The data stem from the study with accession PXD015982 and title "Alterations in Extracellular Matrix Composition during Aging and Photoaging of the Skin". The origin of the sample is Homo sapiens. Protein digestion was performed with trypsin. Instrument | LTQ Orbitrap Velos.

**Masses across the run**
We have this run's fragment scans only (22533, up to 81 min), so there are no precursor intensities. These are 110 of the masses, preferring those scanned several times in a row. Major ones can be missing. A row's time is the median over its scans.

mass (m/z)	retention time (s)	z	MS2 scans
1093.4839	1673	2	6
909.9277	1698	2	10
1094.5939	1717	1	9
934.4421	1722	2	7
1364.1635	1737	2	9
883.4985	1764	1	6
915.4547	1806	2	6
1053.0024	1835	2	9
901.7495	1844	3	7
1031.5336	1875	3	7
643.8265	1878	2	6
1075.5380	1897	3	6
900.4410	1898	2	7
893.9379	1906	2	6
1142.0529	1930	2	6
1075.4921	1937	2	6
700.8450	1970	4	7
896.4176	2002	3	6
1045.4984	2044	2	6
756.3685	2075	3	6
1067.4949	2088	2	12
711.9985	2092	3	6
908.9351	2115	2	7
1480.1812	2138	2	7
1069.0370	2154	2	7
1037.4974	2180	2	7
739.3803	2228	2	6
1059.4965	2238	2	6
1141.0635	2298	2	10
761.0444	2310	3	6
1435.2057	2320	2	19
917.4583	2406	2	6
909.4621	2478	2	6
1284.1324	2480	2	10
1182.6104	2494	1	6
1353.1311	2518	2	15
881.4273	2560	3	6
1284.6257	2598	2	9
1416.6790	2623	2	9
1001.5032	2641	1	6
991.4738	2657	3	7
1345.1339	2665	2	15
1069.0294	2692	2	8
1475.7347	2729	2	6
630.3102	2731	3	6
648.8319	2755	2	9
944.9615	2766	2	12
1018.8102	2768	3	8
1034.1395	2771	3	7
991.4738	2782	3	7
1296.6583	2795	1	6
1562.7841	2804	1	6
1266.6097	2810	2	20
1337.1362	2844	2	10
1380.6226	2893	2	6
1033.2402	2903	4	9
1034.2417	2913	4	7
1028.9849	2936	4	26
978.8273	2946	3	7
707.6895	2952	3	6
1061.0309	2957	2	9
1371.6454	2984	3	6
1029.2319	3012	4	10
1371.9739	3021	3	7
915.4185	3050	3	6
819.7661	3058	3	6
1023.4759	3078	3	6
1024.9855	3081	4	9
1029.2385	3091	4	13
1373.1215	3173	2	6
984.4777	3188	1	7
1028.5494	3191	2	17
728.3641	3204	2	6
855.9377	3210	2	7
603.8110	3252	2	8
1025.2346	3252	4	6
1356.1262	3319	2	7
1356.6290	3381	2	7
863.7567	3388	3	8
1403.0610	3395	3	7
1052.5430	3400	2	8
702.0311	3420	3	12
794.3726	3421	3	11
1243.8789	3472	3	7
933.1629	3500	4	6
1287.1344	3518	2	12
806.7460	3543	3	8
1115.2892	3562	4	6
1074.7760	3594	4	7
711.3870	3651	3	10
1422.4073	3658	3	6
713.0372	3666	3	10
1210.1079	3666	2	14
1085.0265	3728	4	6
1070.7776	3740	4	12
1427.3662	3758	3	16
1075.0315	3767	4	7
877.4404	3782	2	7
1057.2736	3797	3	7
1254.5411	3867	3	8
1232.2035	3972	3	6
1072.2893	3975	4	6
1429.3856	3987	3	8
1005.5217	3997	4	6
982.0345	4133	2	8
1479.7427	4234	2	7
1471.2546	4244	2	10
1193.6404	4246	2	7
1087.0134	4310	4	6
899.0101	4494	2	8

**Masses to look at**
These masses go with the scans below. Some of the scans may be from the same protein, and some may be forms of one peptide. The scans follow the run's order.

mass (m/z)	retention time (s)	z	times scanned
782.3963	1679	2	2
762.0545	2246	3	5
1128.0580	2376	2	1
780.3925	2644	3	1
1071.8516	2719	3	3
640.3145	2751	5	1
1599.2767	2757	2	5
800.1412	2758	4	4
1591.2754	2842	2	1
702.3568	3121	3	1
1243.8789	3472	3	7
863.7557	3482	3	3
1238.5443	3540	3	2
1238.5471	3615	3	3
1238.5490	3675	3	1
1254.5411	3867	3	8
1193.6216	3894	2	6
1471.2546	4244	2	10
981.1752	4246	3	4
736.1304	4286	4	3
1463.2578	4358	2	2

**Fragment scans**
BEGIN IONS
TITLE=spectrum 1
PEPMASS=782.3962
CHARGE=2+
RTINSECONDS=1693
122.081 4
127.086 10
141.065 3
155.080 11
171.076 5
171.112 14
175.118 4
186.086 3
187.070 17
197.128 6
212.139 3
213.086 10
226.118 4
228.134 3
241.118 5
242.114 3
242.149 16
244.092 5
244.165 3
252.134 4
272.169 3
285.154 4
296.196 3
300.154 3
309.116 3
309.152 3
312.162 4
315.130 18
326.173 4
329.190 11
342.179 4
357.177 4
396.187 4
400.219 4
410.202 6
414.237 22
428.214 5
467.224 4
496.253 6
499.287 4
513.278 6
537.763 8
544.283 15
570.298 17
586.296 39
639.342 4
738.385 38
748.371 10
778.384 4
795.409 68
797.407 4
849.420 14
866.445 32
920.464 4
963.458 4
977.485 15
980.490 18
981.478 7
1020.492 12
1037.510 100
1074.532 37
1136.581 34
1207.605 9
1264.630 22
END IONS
Peaks accounted for: 175.12 = y1 +R; 272.17 = y2 +P; 329.19 = y3 +G; 513.28 = y5 +P[+15.9949]A; 570.30 = y6 +G; 738.39 = y8 +PA; 795.41 = y9 +G; 866.45 = y10 +A; 980.49 = y11 +N; 1037.51 = y12 +G; 1136.58 = y13 +V; 1207.61 = y14 +A; 1264.63 = y15 +G; 187.07 = b2 +GE; 300.15 = b3 +I; 357.18 = b4 +G; 428.21 = b5 +A; 312.16 = y3-NH3; 496.25 = y5-NH3; 778.38 = y9-NH3; 849.42 = y10-NH3; 963.46 = y11-NH3; 1020.49 = y12-NH3; 410.20 = b5-H2O; 400.22 = a5; 127.09 = internal-GP-CO; 155.08 = internal-GP; 171.08 = internal-GP[+15.9949]; 171.11 = internal-IG; 186.09 = internal-NA; 226.12 = internal-AGP; 228.13 = internal-GAV; 242.11 = internal-AGP[+15.9949]; 242.15 = internal-IGA; 285.15 = internal-GAVG; 342.18 = internal-AVGN; 467.22 = internal-PAGP[+15.9949]AG
Suggested sequence: GEIGAVGNAGPAGP[+15.9949]AGPR (0.75) / something unlisted (0.25)

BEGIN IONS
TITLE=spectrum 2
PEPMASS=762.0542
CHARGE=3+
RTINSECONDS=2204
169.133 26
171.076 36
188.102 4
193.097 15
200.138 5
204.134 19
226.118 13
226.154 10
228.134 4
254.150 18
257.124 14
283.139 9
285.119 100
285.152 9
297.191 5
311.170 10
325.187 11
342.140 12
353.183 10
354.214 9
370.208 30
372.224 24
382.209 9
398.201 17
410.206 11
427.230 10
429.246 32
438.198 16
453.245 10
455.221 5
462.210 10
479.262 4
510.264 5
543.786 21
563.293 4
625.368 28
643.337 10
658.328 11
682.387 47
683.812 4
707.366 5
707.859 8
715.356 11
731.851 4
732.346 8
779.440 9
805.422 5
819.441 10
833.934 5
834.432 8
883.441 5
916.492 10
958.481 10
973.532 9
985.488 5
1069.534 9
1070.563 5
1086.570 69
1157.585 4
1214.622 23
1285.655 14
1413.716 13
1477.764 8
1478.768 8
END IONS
Peaks accounted for: 204.13 = y2 +GK; 372.22 = y4 +PA; 429.25 = y5 +G; 625.37 = y7 +PV; 682.39 = y8 +G; 819.44 = y9 +H; 916.49 = y10 +P; 973.53 = y11 +G; 1086.57 = y12 +P[+15.9949]; 543.79 = y12 2+; 1157.59 = y13 +A; 1214.62 = y14 +G; 1285.66 = y15 +A; 643.34 = y15 2+; 1413.72 = y17 +GA; 707.37 = y17 2+; 805.42 = y19 2+ +PV; 833.93 = y20 2+ +G; 1069.53 = b25 2+; 354.21 = y4-H2O; 193.10 = a2; 171.08 = internal-P[+15.9949]G; 200.14 = internal-NI-CO; 226.12 = internal-GPA; 228.13 = internal-NI; 254.15 = internal-GPV; 257.12 = internal-GAAG; 283.14 = internal-GPAG; 285.12 = internal-P[+15.9949]GN; 311.17 = internal-GPVG; 325.19 = internal-PVGA; 382.21 = internal-NIGP; 398.20 = internal-P[+15.9949]GNI; 453.25 = internal-PVGAAG; 455.22 = internal-P[+15.9949]GNIG; 462.21 = internal-P[+15.9949]GPHG; 479.26 = internal-PVGPAG; 834.43 = y20 2+ isotope
Suggested sequence: GYP[+15.9949]GNIGPVGAAGAP[+15.9949]GPHGPVGPAGK (0.65) / something unlisted (0.35)

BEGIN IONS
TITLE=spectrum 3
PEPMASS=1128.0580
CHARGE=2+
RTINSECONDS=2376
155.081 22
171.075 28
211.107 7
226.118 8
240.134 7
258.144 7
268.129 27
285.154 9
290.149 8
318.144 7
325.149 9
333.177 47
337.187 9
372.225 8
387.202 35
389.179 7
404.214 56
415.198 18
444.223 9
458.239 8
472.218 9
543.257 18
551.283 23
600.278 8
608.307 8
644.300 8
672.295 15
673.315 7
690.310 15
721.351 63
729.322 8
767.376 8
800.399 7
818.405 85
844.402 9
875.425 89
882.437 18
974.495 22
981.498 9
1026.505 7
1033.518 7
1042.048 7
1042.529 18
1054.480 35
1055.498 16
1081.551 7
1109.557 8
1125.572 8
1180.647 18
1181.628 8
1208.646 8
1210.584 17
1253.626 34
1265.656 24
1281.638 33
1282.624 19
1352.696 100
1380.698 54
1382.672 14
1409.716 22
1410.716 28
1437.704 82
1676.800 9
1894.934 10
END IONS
Peaks accounted for: 333.18 = y3 +GEK; 404.21 = y4 +A; 551.28 = y5 +F; 608.31 = y6 +G; 721.35 = y7 +P[+15.9949]; 818.41 = y8 +P; 875.43 = y9 +G; 974.50 = y10 +V; 767.38 = b8; 1054.48 = b11 +TGE; 1210.58 = b13 +VG; 1380.70 = b15 +AV; 1437.70 = b16 +G; 258.14 = y2-H2O; 800.40 = y8-H2O; 1033.52 = y22-NH3 2+; 844.40 = b19-NH3 2+; 1352.70 = a15; 1409.72 = a16; 155.08 = internal-GP; 171.08 = internal-P[+15.9949]G; 211.11 = internal-PP[+15.9949]; 268.13 = internal-GPP[+15.9949]; 285.15 = internal-GAVG; 318.14 = internal-P[+15.9949]GF; 325.15 = internal-GPP[+15.9949]G; 415.20 = internal-PP[+15.9949]GF; 444.22 = internal-RTGE; 543.26 = internal-PP[+15.9949]GFAG; 1410.72 = a16 isotope
Suggested sequence: GDQGPVGRTGEVGAVGPP[+15.9949]GFAGEK (0.75) / something unlisted (0.25)

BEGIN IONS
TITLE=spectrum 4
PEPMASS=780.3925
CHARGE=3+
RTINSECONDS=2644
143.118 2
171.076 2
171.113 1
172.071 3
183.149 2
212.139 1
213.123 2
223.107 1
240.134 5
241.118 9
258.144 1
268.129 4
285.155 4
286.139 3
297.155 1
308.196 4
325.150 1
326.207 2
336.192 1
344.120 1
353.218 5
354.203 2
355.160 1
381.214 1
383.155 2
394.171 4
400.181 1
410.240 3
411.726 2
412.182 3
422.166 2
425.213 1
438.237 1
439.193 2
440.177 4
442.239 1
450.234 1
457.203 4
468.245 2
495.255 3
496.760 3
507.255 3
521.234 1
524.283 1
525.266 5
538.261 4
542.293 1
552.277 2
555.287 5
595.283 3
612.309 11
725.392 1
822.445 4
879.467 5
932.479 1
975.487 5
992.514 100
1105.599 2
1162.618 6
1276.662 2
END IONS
Peaks accounted for: none made
Suggested sequence: no reliable match

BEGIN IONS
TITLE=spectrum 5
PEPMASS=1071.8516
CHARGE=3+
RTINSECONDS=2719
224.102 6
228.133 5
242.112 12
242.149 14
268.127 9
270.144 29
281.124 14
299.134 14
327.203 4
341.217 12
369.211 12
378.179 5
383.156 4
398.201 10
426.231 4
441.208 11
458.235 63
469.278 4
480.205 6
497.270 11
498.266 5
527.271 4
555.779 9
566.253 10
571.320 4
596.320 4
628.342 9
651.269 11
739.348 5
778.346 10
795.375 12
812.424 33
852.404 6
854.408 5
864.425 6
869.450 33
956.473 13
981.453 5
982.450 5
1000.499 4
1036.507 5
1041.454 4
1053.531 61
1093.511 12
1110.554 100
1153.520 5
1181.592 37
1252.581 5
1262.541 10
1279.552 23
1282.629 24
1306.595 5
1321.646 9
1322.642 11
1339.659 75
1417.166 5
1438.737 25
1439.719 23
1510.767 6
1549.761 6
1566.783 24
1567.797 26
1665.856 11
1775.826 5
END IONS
Peaks accounted for: 458.24 = y4; 571.32 = y5 +L; 628.34 = y6 +G; 812.42 = y8 +PS; 869.45 = y9 +G; 956.47 = y10 +S; 1053.53 = y11 +P; 527.27 = y11 2+; 1110.55 = y12 +G; 555.78 = y12 2+; 1181.59 = y13 +A; 1282.63 = y14 +T; 1339.66 = y15 +G; 1438.74 = y16 +V; 1566.78 = y18 +GA; 1665.86 = y19 +V; 242.11 = b3 +GPS; 299.13 = b4 +G; 566.25 = b7 +PP[+15.9949]G; 1279.55 = b14; 1775.83 = b20; 441.21 = y4-NH3; 398.20 = y8-NH3 2+; 1036.51 = y11-NH3; 1321.65 = y15-H2O; 1322.64 = y15-NH3; 1549.76 = y18-NH3; 224.10 = b3-H2O; 281.12 = b4-H2O; 378.18 = b5-H2O; 1262.54 = b14-NH3; 228.13 = internal-VGA; 268.13 = internal-GPP[+15.9949]; 270.14 = internal-P[+15.9949]GV; 327.20 = internal-VVGA; 369.21 = internal-P[+15.9949]GVV; 426.23 = internal-P[+15.9949]GVVG; 497.27 = internal-P[+15.9949]GVVGA; 1567.80 = y18 isotope
Suggested sequence: GPSGPP[+15.9949]GP[+15.9949]DGNKGEP[+15.9949]GVVGAVGTAGPSGPSGLPGER (0.65) / something unlisted (0.35)

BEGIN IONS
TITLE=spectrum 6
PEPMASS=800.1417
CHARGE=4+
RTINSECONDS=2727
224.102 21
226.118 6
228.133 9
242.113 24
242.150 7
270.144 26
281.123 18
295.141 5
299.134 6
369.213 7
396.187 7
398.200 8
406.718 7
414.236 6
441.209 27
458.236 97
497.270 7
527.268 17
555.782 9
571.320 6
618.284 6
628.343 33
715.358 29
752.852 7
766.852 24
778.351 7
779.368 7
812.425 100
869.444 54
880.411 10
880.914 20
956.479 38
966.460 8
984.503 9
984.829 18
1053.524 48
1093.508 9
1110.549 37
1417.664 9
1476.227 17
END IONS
Peaks accounted for: 458.24 = y4; 571.32 = y5 +L; 628.34 = y6 +G; 812.43 = y8 +PS; 406.72 = y8 2+; 869.44 = y9 +G; 956.48 = y10 +S; 1053.52 = y11 +P; 527.27 = y11 2+; 1110.55 = y12 +G; 555.78 = y12 2+; 242.11 = b3 +GPS; 299.13 = b4 +G; 396.19 = b5 +P; 778.35 = b9; 766.85 = b17 2+; 880.41 = b20 2+ +VGA; 441.21 = y4-NH3; 398.20 = y8-NH3 2+; 1093.51 = y12-NH3; 224.10 = b3-H2O; 281.12 = b4-H2O; 226.12 = internal-AGP; 228.13 = internal-VGA; 270.14 = internal-P[+15.9949]GV; 369.21 = internal-P[+15.9949]GVV; 497.27 = internal-P[+15.9949]GVVGA; 880.91 = b20 2+ isotope
Suggested sequence: GPSGPP[+15.9949]GPDGNKGEP[+15.9949]GVVGAVGTAGPSGPSGLPGER (0.35) / something unlisted (0.65)

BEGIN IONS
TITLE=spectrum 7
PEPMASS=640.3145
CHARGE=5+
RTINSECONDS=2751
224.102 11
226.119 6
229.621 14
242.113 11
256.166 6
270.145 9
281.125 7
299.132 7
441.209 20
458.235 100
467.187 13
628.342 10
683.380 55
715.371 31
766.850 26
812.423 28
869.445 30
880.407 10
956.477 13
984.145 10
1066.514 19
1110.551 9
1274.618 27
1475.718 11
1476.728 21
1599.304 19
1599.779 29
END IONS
Peaks accounted for: 458.24 = y4; 229.62 = y4 2+; 628.34 = y6 +GL; 715.37 = y7 +S; 812.42 = y8 +P; 869.45 = y9 +G; 956.48 = y10 +S; 1110.55 = y12 +GP; 242.11 = b3 +GPS; 299.13 = b4 +G; 766.85 = b17 2+; 880.41 = b20 2+ +VGA; 441.21 = y4-NH3; 224.10 = b3-H2O; 281.13 = b4-H2O; 1066.51 = p 3+; 226.12 = internal-AGP; 256.17 = internal-GVV; 270.15 = internal-P[+15.9949]GV
Suggested sequence: GPSGPP[+15.9949]GPDGNKGEP[+15.9949]GVVGAVGTAGPSGPSGLPGER (0.30) / something unlisted (0.70)

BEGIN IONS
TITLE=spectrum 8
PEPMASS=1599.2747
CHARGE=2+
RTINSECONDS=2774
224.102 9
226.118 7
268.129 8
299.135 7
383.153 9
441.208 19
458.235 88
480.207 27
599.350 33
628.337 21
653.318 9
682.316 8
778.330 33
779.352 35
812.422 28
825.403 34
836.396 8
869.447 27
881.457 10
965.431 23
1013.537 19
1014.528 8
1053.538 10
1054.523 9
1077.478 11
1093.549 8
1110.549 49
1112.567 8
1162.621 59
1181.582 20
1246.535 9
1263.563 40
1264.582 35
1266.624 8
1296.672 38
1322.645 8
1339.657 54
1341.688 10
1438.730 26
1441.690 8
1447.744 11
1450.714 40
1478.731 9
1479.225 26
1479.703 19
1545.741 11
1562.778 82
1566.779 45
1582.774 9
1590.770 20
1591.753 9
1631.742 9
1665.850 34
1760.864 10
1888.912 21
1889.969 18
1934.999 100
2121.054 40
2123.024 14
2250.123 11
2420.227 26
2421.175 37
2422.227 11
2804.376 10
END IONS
Peaks accounted for: 458.24 = y4; 628.34 = y6 +GL; 812.42 = y8 +PS; 869.45 = y9 +G; 1053.54 = y11 +PS; 1110.55 = y12 +G; 1181.58 = y13 +A; 1339.66 = y15 +GT; 1438.73 = y16 +V; 1566.78 = y18 +GA; 1665.85 = y19 +V; 1935.00 = y22 +P[+15.9949]GV; 2121.05 = y24 +GE; 2420.23 = y27 +GNK; 1478.73 = y33 2+; 299.14 = b4; 778.33 = b9; 1077.48 = b12 +GNK; 1263.56 = b14 +GE; 1631.74 = b18; 441.21 = y4-NH3; 1093.55 = y12-NH3; 1322.65 = y15-NH3; 1441.69 = y32-NH3 2+; 224.10 = b3-H2O; 1246.54 = b14-NH3; 836.40 = b19-NH3 2+; 1590.77 = p-NH3 2+; 226.12 = internal-AGP; 268.13 = internal-GPP[+15.9949]; 383.15 = internal-P[+15.9949]GPD; 480.21 = internal-PP[+15.9949]GPD; 1479.23 = y33 2+ isotope
Suggested sequence: GPSGPP[+15.9949]GPDGNKGEP[+15.9949]GVVGAVGTAGPSGPSGLPGER (0.35) / something unlisted (0.65)

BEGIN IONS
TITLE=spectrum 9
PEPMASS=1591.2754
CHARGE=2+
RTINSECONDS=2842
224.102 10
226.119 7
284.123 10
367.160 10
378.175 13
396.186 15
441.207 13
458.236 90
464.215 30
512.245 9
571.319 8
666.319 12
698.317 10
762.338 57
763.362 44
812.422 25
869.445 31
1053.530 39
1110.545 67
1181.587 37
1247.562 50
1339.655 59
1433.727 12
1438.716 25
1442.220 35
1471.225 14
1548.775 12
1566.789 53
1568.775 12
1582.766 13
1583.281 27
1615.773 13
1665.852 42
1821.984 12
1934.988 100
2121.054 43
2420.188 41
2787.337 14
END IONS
Peaks accounted for: 458.24 = y4; 571.32 = y5 +L; 812.42 = y8 +PSG; 869.45 = y9 +G; 1053.53 = y11 +PS; 1110.55 = y12 +G; 1181.59 = y13 +A; 1339.66 = y15 +GT; 1438.72 = y16 +V; 1566.79 = y18 +GA; 1665.85 = y19 +V; 1934.99 = y22 +P[+15.9949]GV; 2121.05 = y24 +GE; 2420.19 = y27 +GNK; 1442.22 = y32 2+; 396.19 = b5; 762.34 = b9; 1247.56 = b14; 1615.77 = b18; 441.21 = y4-NH3; 1548.78 = y18-H2O; 224.10 = b3-H2O; 378.18 = b5-H2O; 1582.77 = p-NH3 2+; 226.12 = internal-AGP; 284.12 = internal-PGE; 367.16 = internal-PGPD; 464.22 = internal-PPGPD; 512.25 = internal-PDGNK; 1583.28 = p-NH3 2+ isotope
Suggested sequence: GPSGPPGPDGNKGEP[+15.9949]GVVGAVGTAGPSGPSGLPGER (0.40) / something unlisted (0.60)

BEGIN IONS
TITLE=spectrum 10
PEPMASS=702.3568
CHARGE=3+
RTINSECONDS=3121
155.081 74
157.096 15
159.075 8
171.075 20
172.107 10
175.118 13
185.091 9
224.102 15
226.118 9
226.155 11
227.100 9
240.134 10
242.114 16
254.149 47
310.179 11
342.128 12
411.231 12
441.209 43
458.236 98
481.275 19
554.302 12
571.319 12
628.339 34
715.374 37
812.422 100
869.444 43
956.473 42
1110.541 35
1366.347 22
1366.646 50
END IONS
Peaks accounted for: 175.12 = y1 +R; 458.24 = y4 +PGE; 571.32 = y5 +L; 628.34 = y6 +G; 715.37 = y7 +S; 812.42 = y8 +P; 869.44 = y9 +G; 956.47 = y10 +S; 1110.54 = y12 +GP; 441.21 = y4-NH3; 159.08 = a2; 155.08 = internal-PG; 157.10 = internal-GV; 185.09 = internal-PS; 224.10 = internal-GPS-H2O; 226.12 = internal-AGP; 227.10 = internal-EP; 242.11 = internal-GPS; 254.15 = internal-PGV; 481.28 = internal-PGVVGA
Suggested sequence: GEPGVVGAVGTAGPSGPSGLPGER (0.90)

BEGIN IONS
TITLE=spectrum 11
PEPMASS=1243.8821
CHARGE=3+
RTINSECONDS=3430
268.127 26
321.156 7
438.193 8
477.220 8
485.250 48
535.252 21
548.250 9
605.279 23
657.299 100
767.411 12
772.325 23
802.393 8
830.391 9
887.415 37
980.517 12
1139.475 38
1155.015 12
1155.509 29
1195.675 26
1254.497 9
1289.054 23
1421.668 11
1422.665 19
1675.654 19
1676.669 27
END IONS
Peaks accounted for: 485.25 = y3 +FYR; 657.30 = y5 +GD; 772.33 = y6 +D; 1139.48 = y9 +FGY; 1254.50 = y10 +D; 1675.65 = y15; 477.22 = b5; 605.28 = b6 +Q; 830.39 = b9 +GPA; 887.42 = b10 +G; 1421.67 = b16; 321.16 = y2-NH3; 548.25 = b12-H2O 2+; 802.39 = a9; 268.13 = internal-P[+15.9949]GP; 535.25 = internal-P[+15.9949]P[+15.9949]GPPG; 1676.67 = y15 isotope
Suggested sequence: GPQGHQGPAGP[+15.9949]P[+15.9949]GPPGPP[+15.9949]GPP[+15.9949]GVSGGGYDFGYDGDFYR (0.15) / GPQGHQGPAGPP[+15.9949]GPP[+15.9949]GP[+15.9949]P[+15.9949]GPPGVSGGGYDFGYDGDFYR (0.15) / something unlisted (0.70)
These differ only in where the modification sits.

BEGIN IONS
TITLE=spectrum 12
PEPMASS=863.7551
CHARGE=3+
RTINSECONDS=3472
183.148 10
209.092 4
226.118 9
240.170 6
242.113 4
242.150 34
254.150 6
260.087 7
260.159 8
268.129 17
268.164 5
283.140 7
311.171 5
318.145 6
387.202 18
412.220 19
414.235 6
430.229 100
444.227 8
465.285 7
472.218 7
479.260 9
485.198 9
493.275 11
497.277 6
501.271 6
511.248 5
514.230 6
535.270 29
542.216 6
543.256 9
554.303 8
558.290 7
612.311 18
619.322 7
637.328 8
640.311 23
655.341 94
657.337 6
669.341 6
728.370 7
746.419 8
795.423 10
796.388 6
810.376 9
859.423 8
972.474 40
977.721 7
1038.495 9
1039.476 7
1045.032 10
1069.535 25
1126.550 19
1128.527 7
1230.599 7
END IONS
Peaks accounted for: 260.16 = y2 +P[+15.9949]K; 430.23 = y4 +P[+15.9949]G; 501.27 = y5 +A; 558.29 = y6 +G; 655.34 = y7 +P; 859.42 = y9 +GF; 972.47 = y10 +P[+15.9949]; 1069.54 = y11 +P; 535.27 = y11 2+; 1126.55 = y12 +G; 260.09 = b3 +GSD; 1038.50 = b13; 242.15 = y2-H2O; 412.22 = y4-H2O; 796.39 = y18-NH3 2+; 485.20 = b6-H2O; 542.22 = b7-H2O; 1230.60 = b15-H2O; 226.12 = internal-GPA; 242.11 = internal-GAP[+15.9949]; 254.15 = internal-VGP; 268.13 = internal-GPP[+15.9949]; 268.16 = internal-GPI; 283.14 = internal-GPAG; 311.17 = internal-GPVG; 318.15 = internal-P[+15.9949]GF; 472.22 = internal-P[+15.9949]GFPG; 479.26 = internal-PVGPAG; 493.28 = internal-PAGPIG; 543.26 = internal-P[+15.9949]GFPGA
Suggested sequence: GSDGSVGPVGPAGPIGSAGPP[+15.9949]GFPGAP[+15.9949]GP[+15.9949]K (0.40) / something unlisted (0.60)

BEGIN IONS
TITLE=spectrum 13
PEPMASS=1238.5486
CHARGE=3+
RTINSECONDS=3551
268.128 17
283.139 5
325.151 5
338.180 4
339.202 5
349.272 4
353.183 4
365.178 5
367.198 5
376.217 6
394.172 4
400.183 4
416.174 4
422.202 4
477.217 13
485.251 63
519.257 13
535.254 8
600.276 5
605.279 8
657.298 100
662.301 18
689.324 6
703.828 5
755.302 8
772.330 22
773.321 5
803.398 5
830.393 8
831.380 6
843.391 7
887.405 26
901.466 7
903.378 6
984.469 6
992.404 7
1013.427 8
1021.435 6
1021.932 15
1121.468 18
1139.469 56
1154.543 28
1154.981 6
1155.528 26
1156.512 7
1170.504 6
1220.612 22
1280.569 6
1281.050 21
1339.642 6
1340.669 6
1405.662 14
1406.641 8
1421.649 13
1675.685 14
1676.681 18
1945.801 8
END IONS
Peaks accounted for: 338.18 = y2 +YR; 485.25 = y3 +F; 600.28 = y4 +D; 657.30 = y5 +G; 772.33 = y6 +D; 992.40 = y8 +GY; 1139.47 = y9 +F; 1675.69 = y15; 1021.44 = y19 2+; 1154.98 = y22 2+ +PP[+15.9949]G; 1280.57 = y25 2+ +PPG; 283.14 = b3 +GPQ; 477.22 = b5 +GH; 605.28 = b6 +Q; 662.30 = b7 +G; 830.39 = b9 +PA; 887.41 = b10 +G; 984.47 = b11 +P; 1154.54 = b13 +P[+15.9949]G; 1405.66 = b16 +PPG; 755.30 = y6-NH3; 1121.47 = y9-H2O; 268.13 = internal-GPP[+15.9949]; 325.15 = internal-GPP[+15.9949]G; 367.20 = internal-PP[+15.9949]GV; 422.20 = internal-P[+15.9949]GPPG; 519.26 = internal-PP[+15.9949]GPPG; 535.25 = internal-PP[+15.9949]GPP[+15.9949]G; 1021.93 = y19 2+ isotope; 1676.68 = y15 isotope
Suggested sequence: GPQGHQGPAGPP[+15.9949]GPPGPP[+15.9949]GPP[+15.9949]GVSGGGYDFGYDGDFYR (0.25) / GPQGHQGPAGPP[+15.9949]GPP[+15.9949]GPP[+15.9949]GPPGVSGGGYDFGYDGDFYR (0.05) / something unlisted (0.70)
These differ only in where the modification sits.

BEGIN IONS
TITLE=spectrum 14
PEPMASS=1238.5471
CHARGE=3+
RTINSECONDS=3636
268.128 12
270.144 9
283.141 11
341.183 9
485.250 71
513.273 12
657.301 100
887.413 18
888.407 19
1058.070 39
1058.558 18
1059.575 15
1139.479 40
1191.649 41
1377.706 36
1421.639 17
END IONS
Peaks accounted for: 485.25 = y3 +FYR; 657.30 = y5 +GD; 1139.48 = y9; 283.14 = b3 +GPQ; 887.41 = b10; 268.13 = internal-GPP[+15.9949]; 341.18 = internal-PGVS
Suggested sequence: GPQGHQGPAGPP[+15.9949]GPP[+15.9949]GP[+15.9949]PGPPGVSGGGYDFGYDGDFYR (0.10) / GPQGHQGPAGP[+15.9949]P[+15.9949]GPPGPP[+15.9949]GPPGVSGGGYDFGYDGDFYR (0.10) / GPQGHQGPAGP[+15.9949]P[+15.9949]GPPGPPGPP[+15.9949]GVSGGGYDFGYDGDFYR (0.10) / something unlisted (0.70)
These differ only in where the modification sits.

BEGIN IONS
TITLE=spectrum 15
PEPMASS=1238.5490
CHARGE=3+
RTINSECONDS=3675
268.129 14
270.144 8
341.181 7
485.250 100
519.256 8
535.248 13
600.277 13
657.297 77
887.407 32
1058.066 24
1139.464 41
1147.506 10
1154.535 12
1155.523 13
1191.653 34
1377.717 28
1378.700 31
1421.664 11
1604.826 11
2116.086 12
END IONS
Peaks accounted for: 485.25 = y3 +FYR; 600.28 = y4 +D; 657.30 = y5 +G; 1139.46 = y9; 887.41 = b10; 1154.54 = b13 +PP[+15.9949]G; 1421.66 = b16 +P[+15.9949]PG; 268.13 = internal-GPP[+15.9949]; 341.18 = internal-PGVS; 519.26 = internal-PGP[+15.9949]PGP; 535.25 = internal-PP[+15.9949]GP[+15.9949]PG
Suggested sequence: GPQGHQGPAGPP[+15.9949]GP[+15.9949]PGP[+15.9949]PGPPGVSGGGYDFGYDGDFYR (0.05) / GPQGHQGPAGP[+15.9949]PGPP[+15.9949]GP[+15.9949]PGPPGVSGGGYDFGYDGDFYR (0.05) / GPQGHQGPAGP[+15.9949]PGP[+15.9949]PGPP[+15.9949]GPPGVSGGGYDFGYDGDFYR (0.05) / GPQGHQGPAGP[+15.9949]PGP[+15.9949]PGPPGPP[+15.9949]GVSGGGYDFGYDGDFYR (0.05) / something unlisted (0.80)
These differ only in where the modification sits.

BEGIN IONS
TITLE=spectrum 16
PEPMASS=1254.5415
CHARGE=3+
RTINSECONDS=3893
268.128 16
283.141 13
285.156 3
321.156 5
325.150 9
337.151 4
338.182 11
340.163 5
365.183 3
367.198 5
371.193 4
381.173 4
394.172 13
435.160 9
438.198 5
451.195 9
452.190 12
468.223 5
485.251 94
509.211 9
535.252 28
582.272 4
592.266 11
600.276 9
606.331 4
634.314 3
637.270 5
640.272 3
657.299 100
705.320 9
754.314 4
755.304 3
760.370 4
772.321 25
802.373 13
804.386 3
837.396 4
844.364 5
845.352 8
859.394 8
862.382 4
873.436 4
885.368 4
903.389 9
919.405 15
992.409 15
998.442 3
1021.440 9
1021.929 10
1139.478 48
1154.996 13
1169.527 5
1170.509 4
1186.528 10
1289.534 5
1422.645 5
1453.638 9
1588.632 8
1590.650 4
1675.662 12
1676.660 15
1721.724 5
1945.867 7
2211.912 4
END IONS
Peaks accounted for: 338.18 = y2 +YR; 485.25 = y3 +F; 600.28 = y4 +D; 657.30 = y5 +G; 772.32 = y6 +D; 992.41 = y8 +GY; 1139.48 = y9 +F; 1588.63 = y14; 1675.66 = y15 +S; 1021.44 = y19 2+; 2211.91 = y21 +P[+15.9949]G; 1155.00 = y22 2+ +P; 283.14 = b3 +GPQ; 340.16 = b4 +G; 862.38 = b9; 919.41 = b10 +G; 1186.53 = b13 +PP[+15.9949]G; 1453.64 = b16 +P[+15.9949]PG; 321.16 = y2-NH3; 468.22 = y3-NH3; 582.27 = y4-H2O; 640.27 = y5-NH3; 754.31 = y6-H2O; 755.30 = y6-NH3; 844.36 = b9-H2O; 845.35 = b9-NH3; 451.20 = b10-H2O 2+; 998.44 = b11-H2O; 268.13 = internal-GPP[+15.9949]; 325.15 = internal-GPP[+15.9949]G; 365.18 = internal-P[+15.9949]PGP; 367.20 = internal-P[+15.9949]PGV; 438.20 = internal-P[+15.9949]GP[+15.9949]PG; 452.19 = internal-H[+15.9949]QGP[+15.9949]; 535.25 = internal-PP[+15.9949]GP[+15.9949]PG; 1676.66 = y15 isotope
Suggested sequence: GPQGH[+15.9949]QGP[+15.9949]AGPP[+15.9949]GP[+15.9949]PGPP[+15.9949]GP[+15.9949]PGVSGGGYDFGYDGDFYR (0.20) / GP[+15.9949]QGHQGP[+15.9949]AGPP[+15.9949]GP[+15.9949]PGPP[+15.9949]GP[+15.9949]PGVSGGGYDFGYDGDFYR (0.15) / something unlisted (0.65)
These differ only in where the modification sits.

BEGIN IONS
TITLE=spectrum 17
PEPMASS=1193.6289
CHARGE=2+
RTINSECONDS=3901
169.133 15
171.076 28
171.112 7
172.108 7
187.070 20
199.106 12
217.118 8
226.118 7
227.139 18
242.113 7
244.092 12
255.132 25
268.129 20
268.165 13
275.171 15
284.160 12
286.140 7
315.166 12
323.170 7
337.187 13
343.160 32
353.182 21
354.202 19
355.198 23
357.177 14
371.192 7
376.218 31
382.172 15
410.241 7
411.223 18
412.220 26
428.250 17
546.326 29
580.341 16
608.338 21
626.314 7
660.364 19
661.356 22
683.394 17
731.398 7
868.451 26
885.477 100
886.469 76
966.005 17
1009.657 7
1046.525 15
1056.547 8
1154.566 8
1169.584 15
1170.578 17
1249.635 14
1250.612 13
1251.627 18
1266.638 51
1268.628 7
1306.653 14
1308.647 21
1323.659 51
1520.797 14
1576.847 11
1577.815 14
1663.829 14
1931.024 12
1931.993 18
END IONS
Peaks accounted for: 275.17 = y3 +GAK; 376.22 = y4 +T; 546.33 = y6 +GL; 660.36 = y7 +N; 731.40 = y8 +A; 885.48 = y10 +PG; 1056.55 = y12 +GN; 1169.58 = y13 +P[+15.9949]; 1266.64 = y14 +P; 1323.66 = y15 +G; 1663.83 = y19; 1931.02 = y22 +PGL; 966.01 = y22 2+; 187.07 = b2 +GE; 286.14 = b3 +V; 343.16 = b4 +G; 868.45 = y10-NH3; 1249.64 = y14-NH3; 1306.65 = y15-NH3; 268.13 = b3-H2O; 315.17 = a4; 171.08 = internal-P[+15.9949]G; 171.11 = internal-GL; 226.12 = internal-PGA; 242.11 = internal-SGP; 268.17 = internal-GLP; 355.20 = internal-PGLS; 382.17 = internal-PP[+15.9949]GN; 412.22 = internal-PGLSG; 1170.58 = y13 isotope
Suggested sequence: GEVGLPGLSGPVGPP[+15.9949]GNPGANGLTGAK (0.90)

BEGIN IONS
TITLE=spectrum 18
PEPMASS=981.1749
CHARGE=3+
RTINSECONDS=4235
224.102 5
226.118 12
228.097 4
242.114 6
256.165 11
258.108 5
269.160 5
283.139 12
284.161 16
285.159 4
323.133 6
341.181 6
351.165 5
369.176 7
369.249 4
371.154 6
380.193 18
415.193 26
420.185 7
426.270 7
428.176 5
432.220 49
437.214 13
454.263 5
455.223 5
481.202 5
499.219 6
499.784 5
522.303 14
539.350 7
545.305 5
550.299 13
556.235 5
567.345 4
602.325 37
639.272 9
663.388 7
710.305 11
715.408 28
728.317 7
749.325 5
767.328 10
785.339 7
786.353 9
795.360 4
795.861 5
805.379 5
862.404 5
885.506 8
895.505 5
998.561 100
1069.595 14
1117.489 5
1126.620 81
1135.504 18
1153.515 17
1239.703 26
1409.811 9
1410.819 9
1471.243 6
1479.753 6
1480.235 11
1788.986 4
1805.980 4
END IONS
Peaks accounted for: 432.22 = y4; 545.31 = y5 +L; 602.33 = y6 +G; 715.41 = y7 +L; 885.51 = y9 +GI; 998.56 = y10 +P[+15.9949]; 499.78 = y10 2+; 1069.60 = y11 +A; 1126.62 = y12 +G; 1239.70 = y13 +L; 1409.81 = y15 +GL; 1788.99 = y19; 242.11 = b3 +GPS; 428.18 = b5 +GE; 499.22 = b6 +A; 556.24 = b7 +G; 728.32 = b9 +TA; 785.34 = b10 +G; 1153.52 = b14; 415.19 = y4-NH3; 224.10 = b3-H2O; 481.20 = b6-H2O; 639.27 = b8-H2O; 710.31 = b9-H2O; 767.33 = b10-H2O; 1135.50 = b14-H2O; 1471.24 = p 2+; 226.12 = internal-PQ; 258.11 = internal-GEA; 283.14 = internal-GPQ; 284.16 = internal-P[+15.9949]GI; 341.18 = internal-GLP[+15.9949]G; 369.18 = internal-PP[+15.9949]GT; 371.15 = internal-PSGE; 380.19 = internal-PGPQ; 437.21 = internal-PGPQG; 454.26 = internal-P[+15.9949]GILG; 550.30 = internal-PGPQGL; 567.35 = internal-P[+15.9949]GILGL; 1410.82 = y15 isotope
Suggested sequence: GPSGEAGTAGPP[+15.9949]GTPGPQGLLGAP[+15.9949]GILGLP[+15.9949]GSR (0.65) / something unlisted (0.35)

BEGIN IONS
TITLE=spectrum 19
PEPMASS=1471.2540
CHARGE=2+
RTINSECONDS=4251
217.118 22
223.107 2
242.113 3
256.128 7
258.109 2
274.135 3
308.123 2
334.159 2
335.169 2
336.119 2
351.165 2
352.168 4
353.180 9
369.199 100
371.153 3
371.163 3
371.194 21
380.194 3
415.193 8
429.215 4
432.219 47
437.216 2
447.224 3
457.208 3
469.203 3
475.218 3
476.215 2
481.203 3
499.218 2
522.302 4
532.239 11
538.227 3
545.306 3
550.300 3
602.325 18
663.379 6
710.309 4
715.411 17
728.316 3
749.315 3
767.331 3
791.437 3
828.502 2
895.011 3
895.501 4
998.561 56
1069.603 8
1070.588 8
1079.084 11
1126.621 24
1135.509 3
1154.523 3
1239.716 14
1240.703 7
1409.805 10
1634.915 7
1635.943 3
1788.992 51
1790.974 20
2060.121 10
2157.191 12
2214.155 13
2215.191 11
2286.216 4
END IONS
Peaks accounted for: 432.22 = y4; 545.31 = y5 +L; 602.33 = y6 +G; 715.41 = y7 +L; 828.50 = y8 +I; 998.56 = y10 +P[+15.9949]G; 1069.60 = y11 +A; 1126.62 = y12 +G; 1239.72 = y13 +L; 1409.81 = y15 +GL; 1634.92 = y17 +PQ; 1788.99 = y19 +PG; 895.01 = y19 2+; 2060.12 = y22 +P[+15.9949]GT; 2157.19 = y23 +P; 1079.08 = y23 2+; 2214.16 = y24 +G; 242.11 = b3 +GPS; 499.22 = b6 +GEA; 728.32 = b9 +GTA; 415.19 = y4-NH3; 1070.59 = y23-NH3 2+; 481.20 = b6-H2O; 538.23 = b7-H2O; 710.31 = b9-H2O; 767.33 = b10-H2O; 1135.51 = b14-H2O; 256.13 = internal-GTP; 258.11 = internal-GEA; 353.18 = internal-TPGP; 371.15 = internal-PSGE; 371.19 = internal-LP[+15.9949]GS; 380.19 = internal-PGPQ; 437.22 = internal-PGPQG; 550.30 = internal-PGPQGL
Suggested sequence: GPSGEAGTAGPP[+15.9949]GTPGPQGLLGAP[+15.9949]GILGLP[+15.9949]GSR (0.70) / something unlisted (0.30)

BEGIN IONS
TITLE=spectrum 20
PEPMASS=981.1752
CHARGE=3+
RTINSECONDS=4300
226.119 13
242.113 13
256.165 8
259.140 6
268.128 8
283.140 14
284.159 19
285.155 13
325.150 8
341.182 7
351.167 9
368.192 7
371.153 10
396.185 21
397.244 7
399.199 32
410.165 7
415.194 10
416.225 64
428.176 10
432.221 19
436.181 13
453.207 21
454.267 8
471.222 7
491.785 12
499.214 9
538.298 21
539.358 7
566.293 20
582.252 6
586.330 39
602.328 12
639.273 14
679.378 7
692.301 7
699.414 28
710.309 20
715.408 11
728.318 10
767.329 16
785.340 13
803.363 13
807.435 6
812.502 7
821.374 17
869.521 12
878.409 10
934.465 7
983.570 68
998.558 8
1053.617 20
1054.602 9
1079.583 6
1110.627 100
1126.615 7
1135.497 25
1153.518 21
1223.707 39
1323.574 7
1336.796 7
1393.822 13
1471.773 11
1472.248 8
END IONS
Peaks accounted for: 416.23 = y4; 586.33 = y6 +GL; 699.41 = y7 +L; 812.50 = y8 +I; 869.52 = y9 +G; 491.79 = y10 2+ +P[+15.9949]; 1053.62 = y11 +A; 1110.63 = y12 +G; 1223.71 = y13 +L; 1336.80 = y14 +L; 1393.82 = y15 +G; 242.11 = b3 +GPS; 428.18 = b5 +GE; 499.21 = b6 +A; 728.32 = b9 +GTA; 785.34 = b10 +G; 1153.52 = b14; 1323.57 = b16 +P[+15.9949]G; 399.20 = y4-NH3; 285.16 = y6-NH3 2+; 410.17 = b5-H2O; 639.27 = b8-H2O; 710.31 = b9-H2O; 767.33 = b10-H2O; 1135.50 = b14-H2O; 471.22 = a6; 226.12 = internal-PQ; 268.13 = internal-GPP[+15.9949]; 283.14 = internal-GPQ; 284.16 = internal-P[+15.9949]GI; 325.15 = internal-GPP[+15.9949]G; 371.15 = internal-PSGE; 396.19 = internal-P[+15.9949]GPQ; 397.24 = internal-P[+15.9949]GIL; 453.21 = internal-P[+15.9949]GPQG; 454.27 = internal-P[+15.9949]GILG; 566.29 = internal-P[+15.9949]GPQGL
Suggested sequence: GPSGEAGTAGPP[+15.9949]GTP[+15.9949]GPQGLLGAP[+15.9949]GILGLPGSR (0.65) / something unlisted (0.35)

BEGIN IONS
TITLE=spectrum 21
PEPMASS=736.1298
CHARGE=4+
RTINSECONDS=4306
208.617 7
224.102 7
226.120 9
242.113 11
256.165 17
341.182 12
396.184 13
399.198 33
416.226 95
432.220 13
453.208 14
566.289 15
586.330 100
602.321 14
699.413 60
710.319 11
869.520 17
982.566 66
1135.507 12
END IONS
Peaks accounted for: 416.23 = y4; 208.62 = y4 2+; 586.33 = y6 +GL; 699.41 = y7 +L; 869.52 = y9 +GI; 982.57 = y10 +P[+15.9949]; 242.11 = b3 +GPS; 399.20 = y4-NH3; 224.10 = b3-H2O; 1135.51 = b14-H2O; 226.12 = internal-PQ; 453.21 = internal-P[+15.9949]GPQG; 566.29 = internal-P[+15.9949]GPQGL
Suggested sequence: GPSGEAGTAGPP[+15.9949]GTP[+15.9949]GPQGLLGAP[+15.9949]GILGLPGSR (0.30) / something unlisted (0.70)

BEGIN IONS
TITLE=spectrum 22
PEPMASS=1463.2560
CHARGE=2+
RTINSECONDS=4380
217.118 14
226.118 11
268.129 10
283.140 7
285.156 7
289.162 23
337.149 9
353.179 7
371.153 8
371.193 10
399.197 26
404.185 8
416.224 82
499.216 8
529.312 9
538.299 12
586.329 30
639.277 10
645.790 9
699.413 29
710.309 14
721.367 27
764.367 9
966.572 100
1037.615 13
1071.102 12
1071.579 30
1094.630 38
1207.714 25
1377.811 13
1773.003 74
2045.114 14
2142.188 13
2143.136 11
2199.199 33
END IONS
Peaks accounted for: 416.22 = y4; 529.31 = y5 +L; 586.33 = y6 +G; 699.41 = y7 +L; 966.57 = y10 +PGI; 1037.62 = y11 +A; 1094.63 = y12 +G; 1207.71 = y13 +L; 1377.81 = y15 +GL; 1773.00 = y19; 499.22 = b6; 399.20 = y4-NH3; 639.28 = b8-H2O; 710.31 = b9-H2O; 226.12 = internal-PQ; 268.13 = internal-GPP[+15.9949]; 283.14 = internal-GPQ; 371.15 = internal-PSGE
Suggested sequence: GPSGEAGTAGPP[+15.9949]GTP[+15.9949]GPQGLLGAPGILGLPGSR (0.35) / something unlisted (0.65)

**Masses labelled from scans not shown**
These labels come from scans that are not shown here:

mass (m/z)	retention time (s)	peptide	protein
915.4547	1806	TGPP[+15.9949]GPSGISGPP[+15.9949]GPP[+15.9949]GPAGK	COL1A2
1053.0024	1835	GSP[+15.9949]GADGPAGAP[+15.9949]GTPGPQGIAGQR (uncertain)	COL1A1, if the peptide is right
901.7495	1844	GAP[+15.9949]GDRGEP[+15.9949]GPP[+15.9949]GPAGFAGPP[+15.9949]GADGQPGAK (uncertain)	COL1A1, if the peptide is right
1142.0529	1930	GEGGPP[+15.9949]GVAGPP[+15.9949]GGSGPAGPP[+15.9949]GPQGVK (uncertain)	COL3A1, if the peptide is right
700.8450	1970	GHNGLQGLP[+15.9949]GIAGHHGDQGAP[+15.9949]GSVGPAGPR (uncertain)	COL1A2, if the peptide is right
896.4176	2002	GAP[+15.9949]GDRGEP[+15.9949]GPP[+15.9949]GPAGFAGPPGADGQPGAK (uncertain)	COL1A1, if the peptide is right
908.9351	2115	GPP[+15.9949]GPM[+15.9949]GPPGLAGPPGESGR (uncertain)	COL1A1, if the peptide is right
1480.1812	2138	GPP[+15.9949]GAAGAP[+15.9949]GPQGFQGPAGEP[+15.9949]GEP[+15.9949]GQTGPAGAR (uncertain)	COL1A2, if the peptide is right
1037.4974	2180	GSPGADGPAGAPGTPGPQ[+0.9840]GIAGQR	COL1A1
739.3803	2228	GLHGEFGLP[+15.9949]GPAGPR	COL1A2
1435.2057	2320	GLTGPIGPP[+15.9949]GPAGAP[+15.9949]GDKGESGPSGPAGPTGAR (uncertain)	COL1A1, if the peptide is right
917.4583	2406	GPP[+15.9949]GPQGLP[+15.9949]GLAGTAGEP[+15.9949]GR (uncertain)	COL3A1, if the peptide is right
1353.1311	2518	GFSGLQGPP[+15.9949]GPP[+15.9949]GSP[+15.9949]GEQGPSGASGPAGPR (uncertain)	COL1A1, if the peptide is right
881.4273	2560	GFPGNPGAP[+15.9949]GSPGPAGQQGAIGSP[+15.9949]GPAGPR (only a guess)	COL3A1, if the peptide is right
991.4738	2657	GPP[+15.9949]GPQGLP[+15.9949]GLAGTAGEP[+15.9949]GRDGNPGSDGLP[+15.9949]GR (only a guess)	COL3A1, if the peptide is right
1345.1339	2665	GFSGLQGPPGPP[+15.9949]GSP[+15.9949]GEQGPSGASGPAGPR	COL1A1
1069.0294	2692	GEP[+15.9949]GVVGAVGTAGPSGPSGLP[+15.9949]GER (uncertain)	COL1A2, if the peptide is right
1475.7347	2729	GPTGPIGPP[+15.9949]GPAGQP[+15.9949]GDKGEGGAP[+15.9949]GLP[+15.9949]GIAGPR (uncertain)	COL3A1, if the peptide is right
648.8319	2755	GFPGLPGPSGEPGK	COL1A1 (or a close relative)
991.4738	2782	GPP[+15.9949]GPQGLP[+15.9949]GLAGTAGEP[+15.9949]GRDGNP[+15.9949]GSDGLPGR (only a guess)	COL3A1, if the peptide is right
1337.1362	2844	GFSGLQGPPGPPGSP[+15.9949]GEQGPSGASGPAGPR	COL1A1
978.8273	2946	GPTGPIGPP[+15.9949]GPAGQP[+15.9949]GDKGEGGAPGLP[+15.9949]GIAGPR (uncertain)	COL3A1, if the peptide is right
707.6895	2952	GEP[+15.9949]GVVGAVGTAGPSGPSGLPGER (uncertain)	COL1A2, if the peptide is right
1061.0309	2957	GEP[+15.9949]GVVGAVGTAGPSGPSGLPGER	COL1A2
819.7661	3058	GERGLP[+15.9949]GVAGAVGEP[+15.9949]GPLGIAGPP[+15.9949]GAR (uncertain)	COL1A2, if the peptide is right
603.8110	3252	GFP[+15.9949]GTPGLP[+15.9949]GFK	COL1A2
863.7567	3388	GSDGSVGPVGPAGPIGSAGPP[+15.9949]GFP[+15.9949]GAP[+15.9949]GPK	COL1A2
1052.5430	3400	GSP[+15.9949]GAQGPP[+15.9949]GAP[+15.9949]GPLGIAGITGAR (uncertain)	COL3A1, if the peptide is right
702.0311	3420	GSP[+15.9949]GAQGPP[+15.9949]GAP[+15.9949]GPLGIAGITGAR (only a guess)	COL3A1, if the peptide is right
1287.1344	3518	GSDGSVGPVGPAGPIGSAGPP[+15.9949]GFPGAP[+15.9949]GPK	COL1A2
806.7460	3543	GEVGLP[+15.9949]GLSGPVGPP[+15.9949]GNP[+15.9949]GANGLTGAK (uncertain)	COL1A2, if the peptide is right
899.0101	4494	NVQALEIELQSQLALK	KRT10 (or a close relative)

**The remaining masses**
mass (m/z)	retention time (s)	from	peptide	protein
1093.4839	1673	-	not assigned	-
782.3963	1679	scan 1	GEIGAVGNAGPAGP[+15.9949]AGPR (uncertain)	COL1A2, if the peptide is right
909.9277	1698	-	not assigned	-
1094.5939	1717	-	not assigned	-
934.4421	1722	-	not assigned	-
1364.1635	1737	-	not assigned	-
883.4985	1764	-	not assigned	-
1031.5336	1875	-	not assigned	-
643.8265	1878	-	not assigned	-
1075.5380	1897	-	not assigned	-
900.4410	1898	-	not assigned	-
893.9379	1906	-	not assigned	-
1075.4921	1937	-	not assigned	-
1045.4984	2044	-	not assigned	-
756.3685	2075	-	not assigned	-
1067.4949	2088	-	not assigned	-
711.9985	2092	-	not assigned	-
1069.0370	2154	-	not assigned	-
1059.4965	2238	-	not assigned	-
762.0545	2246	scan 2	GYP[+15.9949]GNIGPVGAAGAP[+15.9949]GPHGPVGPAGK (uncertain)	COL1A2, if the peptide is right
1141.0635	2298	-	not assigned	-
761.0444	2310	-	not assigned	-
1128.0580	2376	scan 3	GDQGPVGRTGEVGAVGPP[+15.9949]GFAGEK (uncertain)	COL1A2, if the peptide is right
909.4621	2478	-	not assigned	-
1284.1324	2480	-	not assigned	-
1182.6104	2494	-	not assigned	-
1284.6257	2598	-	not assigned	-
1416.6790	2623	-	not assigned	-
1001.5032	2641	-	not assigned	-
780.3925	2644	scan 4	not assigned	-
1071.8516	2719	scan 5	GPSGPP[+15.9949]GP[+15.9949]DGNKGEP[+15.9949]GVVGAVGTAGPSGPSGLPGER (uncertain)	COL1A2, if the peptide is right
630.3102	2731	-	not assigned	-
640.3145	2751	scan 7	GPSGPP[+15.9949]GPDGNKGEP[+15.9949]GVVGAVGTAGPSGPSGLPGER (only a guess)	COL1A2, if the peptide is right
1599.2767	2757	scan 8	GPSGPP[+15.9949]GPDGNKGEP[+15.9949]GVVGAVGTAGPSGPSGLPGER (only a guess)	COL1A2, if the peptide is right
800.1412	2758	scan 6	GPSGPP[+15.9949]GPDGNKGEP[+15.9949]GVVGAVGTAGPSGPSGLPGER (only a guess)	COL1A2, if the peptide is right
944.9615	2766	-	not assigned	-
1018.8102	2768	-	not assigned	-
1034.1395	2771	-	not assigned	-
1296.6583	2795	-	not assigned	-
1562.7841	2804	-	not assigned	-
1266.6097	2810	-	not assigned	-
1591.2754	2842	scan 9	GPSGPPGPDGNKGEP[+15.9949]GVVGAVGTAGPSGPSGLPGER (only a guess)	COL1A2, if the peptide is right
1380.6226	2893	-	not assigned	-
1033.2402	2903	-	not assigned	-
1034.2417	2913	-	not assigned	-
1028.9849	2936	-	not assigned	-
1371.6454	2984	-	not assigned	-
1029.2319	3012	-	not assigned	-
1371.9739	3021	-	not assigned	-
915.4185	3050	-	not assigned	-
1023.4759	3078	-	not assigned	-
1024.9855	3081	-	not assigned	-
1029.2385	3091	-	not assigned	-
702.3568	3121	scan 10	GEPGVVGAVGTAGPSGPSGLPGER	COL1A2
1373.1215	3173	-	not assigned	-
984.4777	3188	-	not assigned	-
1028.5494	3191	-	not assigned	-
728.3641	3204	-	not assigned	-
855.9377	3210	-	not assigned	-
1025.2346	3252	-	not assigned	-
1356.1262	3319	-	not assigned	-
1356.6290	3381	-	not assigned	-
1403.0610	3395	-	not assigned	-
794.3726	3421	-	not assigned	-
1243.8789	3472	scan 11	GPQGHQGPAGP[+15.9949]P[+15.9949]GPPGPP[+15.9949]GPP[+15.9949]GVSGGGYDFGYDGDFYR (only a guess)	COL1A2, if the peptide is right
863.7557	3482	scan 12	GSDGSVGPVGPAGPIGSAGPP[+15.9949]GFPGAP[+15.9949]GP[+15.9949]K (only a guess)	COL1A2, if the peptide is right
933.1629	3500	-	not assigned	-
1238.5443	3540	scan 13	GPQGHQGPAGPP[+15.9949]GPPGPP[+15.9949]GPP[+15.9949]GVSGGGYDFGYDGDFYR (only a guess)	COL1A2, if the peptide is right
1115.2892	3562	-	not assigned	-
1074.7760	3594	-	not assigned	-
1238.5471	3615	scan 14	GPQGHQGPAGPP[+15.9949]GPP[+15.9949]GP[+15.9949]PGPPGVSGGGYDFGYDGDFYR (only a guess)	COL1A2, if the peptide is right
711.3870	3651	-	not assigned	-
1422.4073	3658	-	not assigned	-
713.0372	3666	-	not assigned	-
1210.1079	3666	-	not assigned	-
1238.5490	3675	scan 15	GPQGHQGPAGPP[+15.9949]GP[+15.9949]PGP[+15.9949]PGPPGVSGGGYDFGYDGDFYR (only a guess)	COL1A2, if the peptide is right
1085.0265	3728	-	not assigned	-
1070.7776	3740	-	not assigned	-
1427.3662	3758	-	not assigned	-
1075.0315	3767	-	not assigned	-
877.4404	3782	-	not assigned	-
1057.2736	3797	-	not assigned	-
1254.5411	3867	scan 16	GPQGH[+15.9949]QGP[+15.9949]AGPP[+15.9949]GP[+15.9949]PGPP[+15.9949]GP[+15.9949]PGVSGGGYDFGYDGDFYR (only a guess)	COL1A2, if the peptide is right
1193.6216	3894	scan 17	GEVGLPGLSGPVGPP[+15.9949]GNPGANGLTGAK	COL1A2
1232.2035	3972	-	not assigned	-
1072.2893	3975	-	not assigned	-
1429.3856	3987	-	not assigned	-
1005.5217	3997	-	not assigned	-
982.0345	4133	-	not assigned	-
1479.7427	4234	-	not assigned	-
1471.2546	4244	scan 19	GPSGEAGTAGPP[+15.9949]GTPGPQGLLGAP[+15.9949]GILGLP[+15.9949]GSR (uncertain)	COL1A2, if the peptide is right
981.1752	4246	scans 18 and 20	GPSGEAGTAGPP[+15.9949]GTPGPQGLLGAP[+15.9949]GILGLP[+15.9949]GSR (uncertain)	COL1A2, if the peptide is right
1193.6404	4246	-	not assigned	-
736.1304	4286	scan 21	GPSGEAGTAGPP[+15.9949]GTP[+15.9949]GPQGLLGAP[+15.9949]GILGLPGSR (only a guess)	COL1A2, if the peptide is right
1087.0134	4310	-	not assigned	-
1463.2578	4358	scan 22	GPSGEAGTAGPP[+15.9949]GTP[+15.9949]GPQGLLGAPGILGLPGSR (only a guess)	COL1A2, if the peptide is right

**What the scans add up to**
- Scans 10 and 17: 2 peptides of Collagen alpha-2(I) chain (COL1A2, P08123). These scans cover residues 283-309 and 622-645 of its 1366 residues. Scans 1, 2, 3, 5, 6, 7, 8, 9, 11, 12, 13, 14, 15, 16, 18, 19, 20, 21 and 22 may belong here too.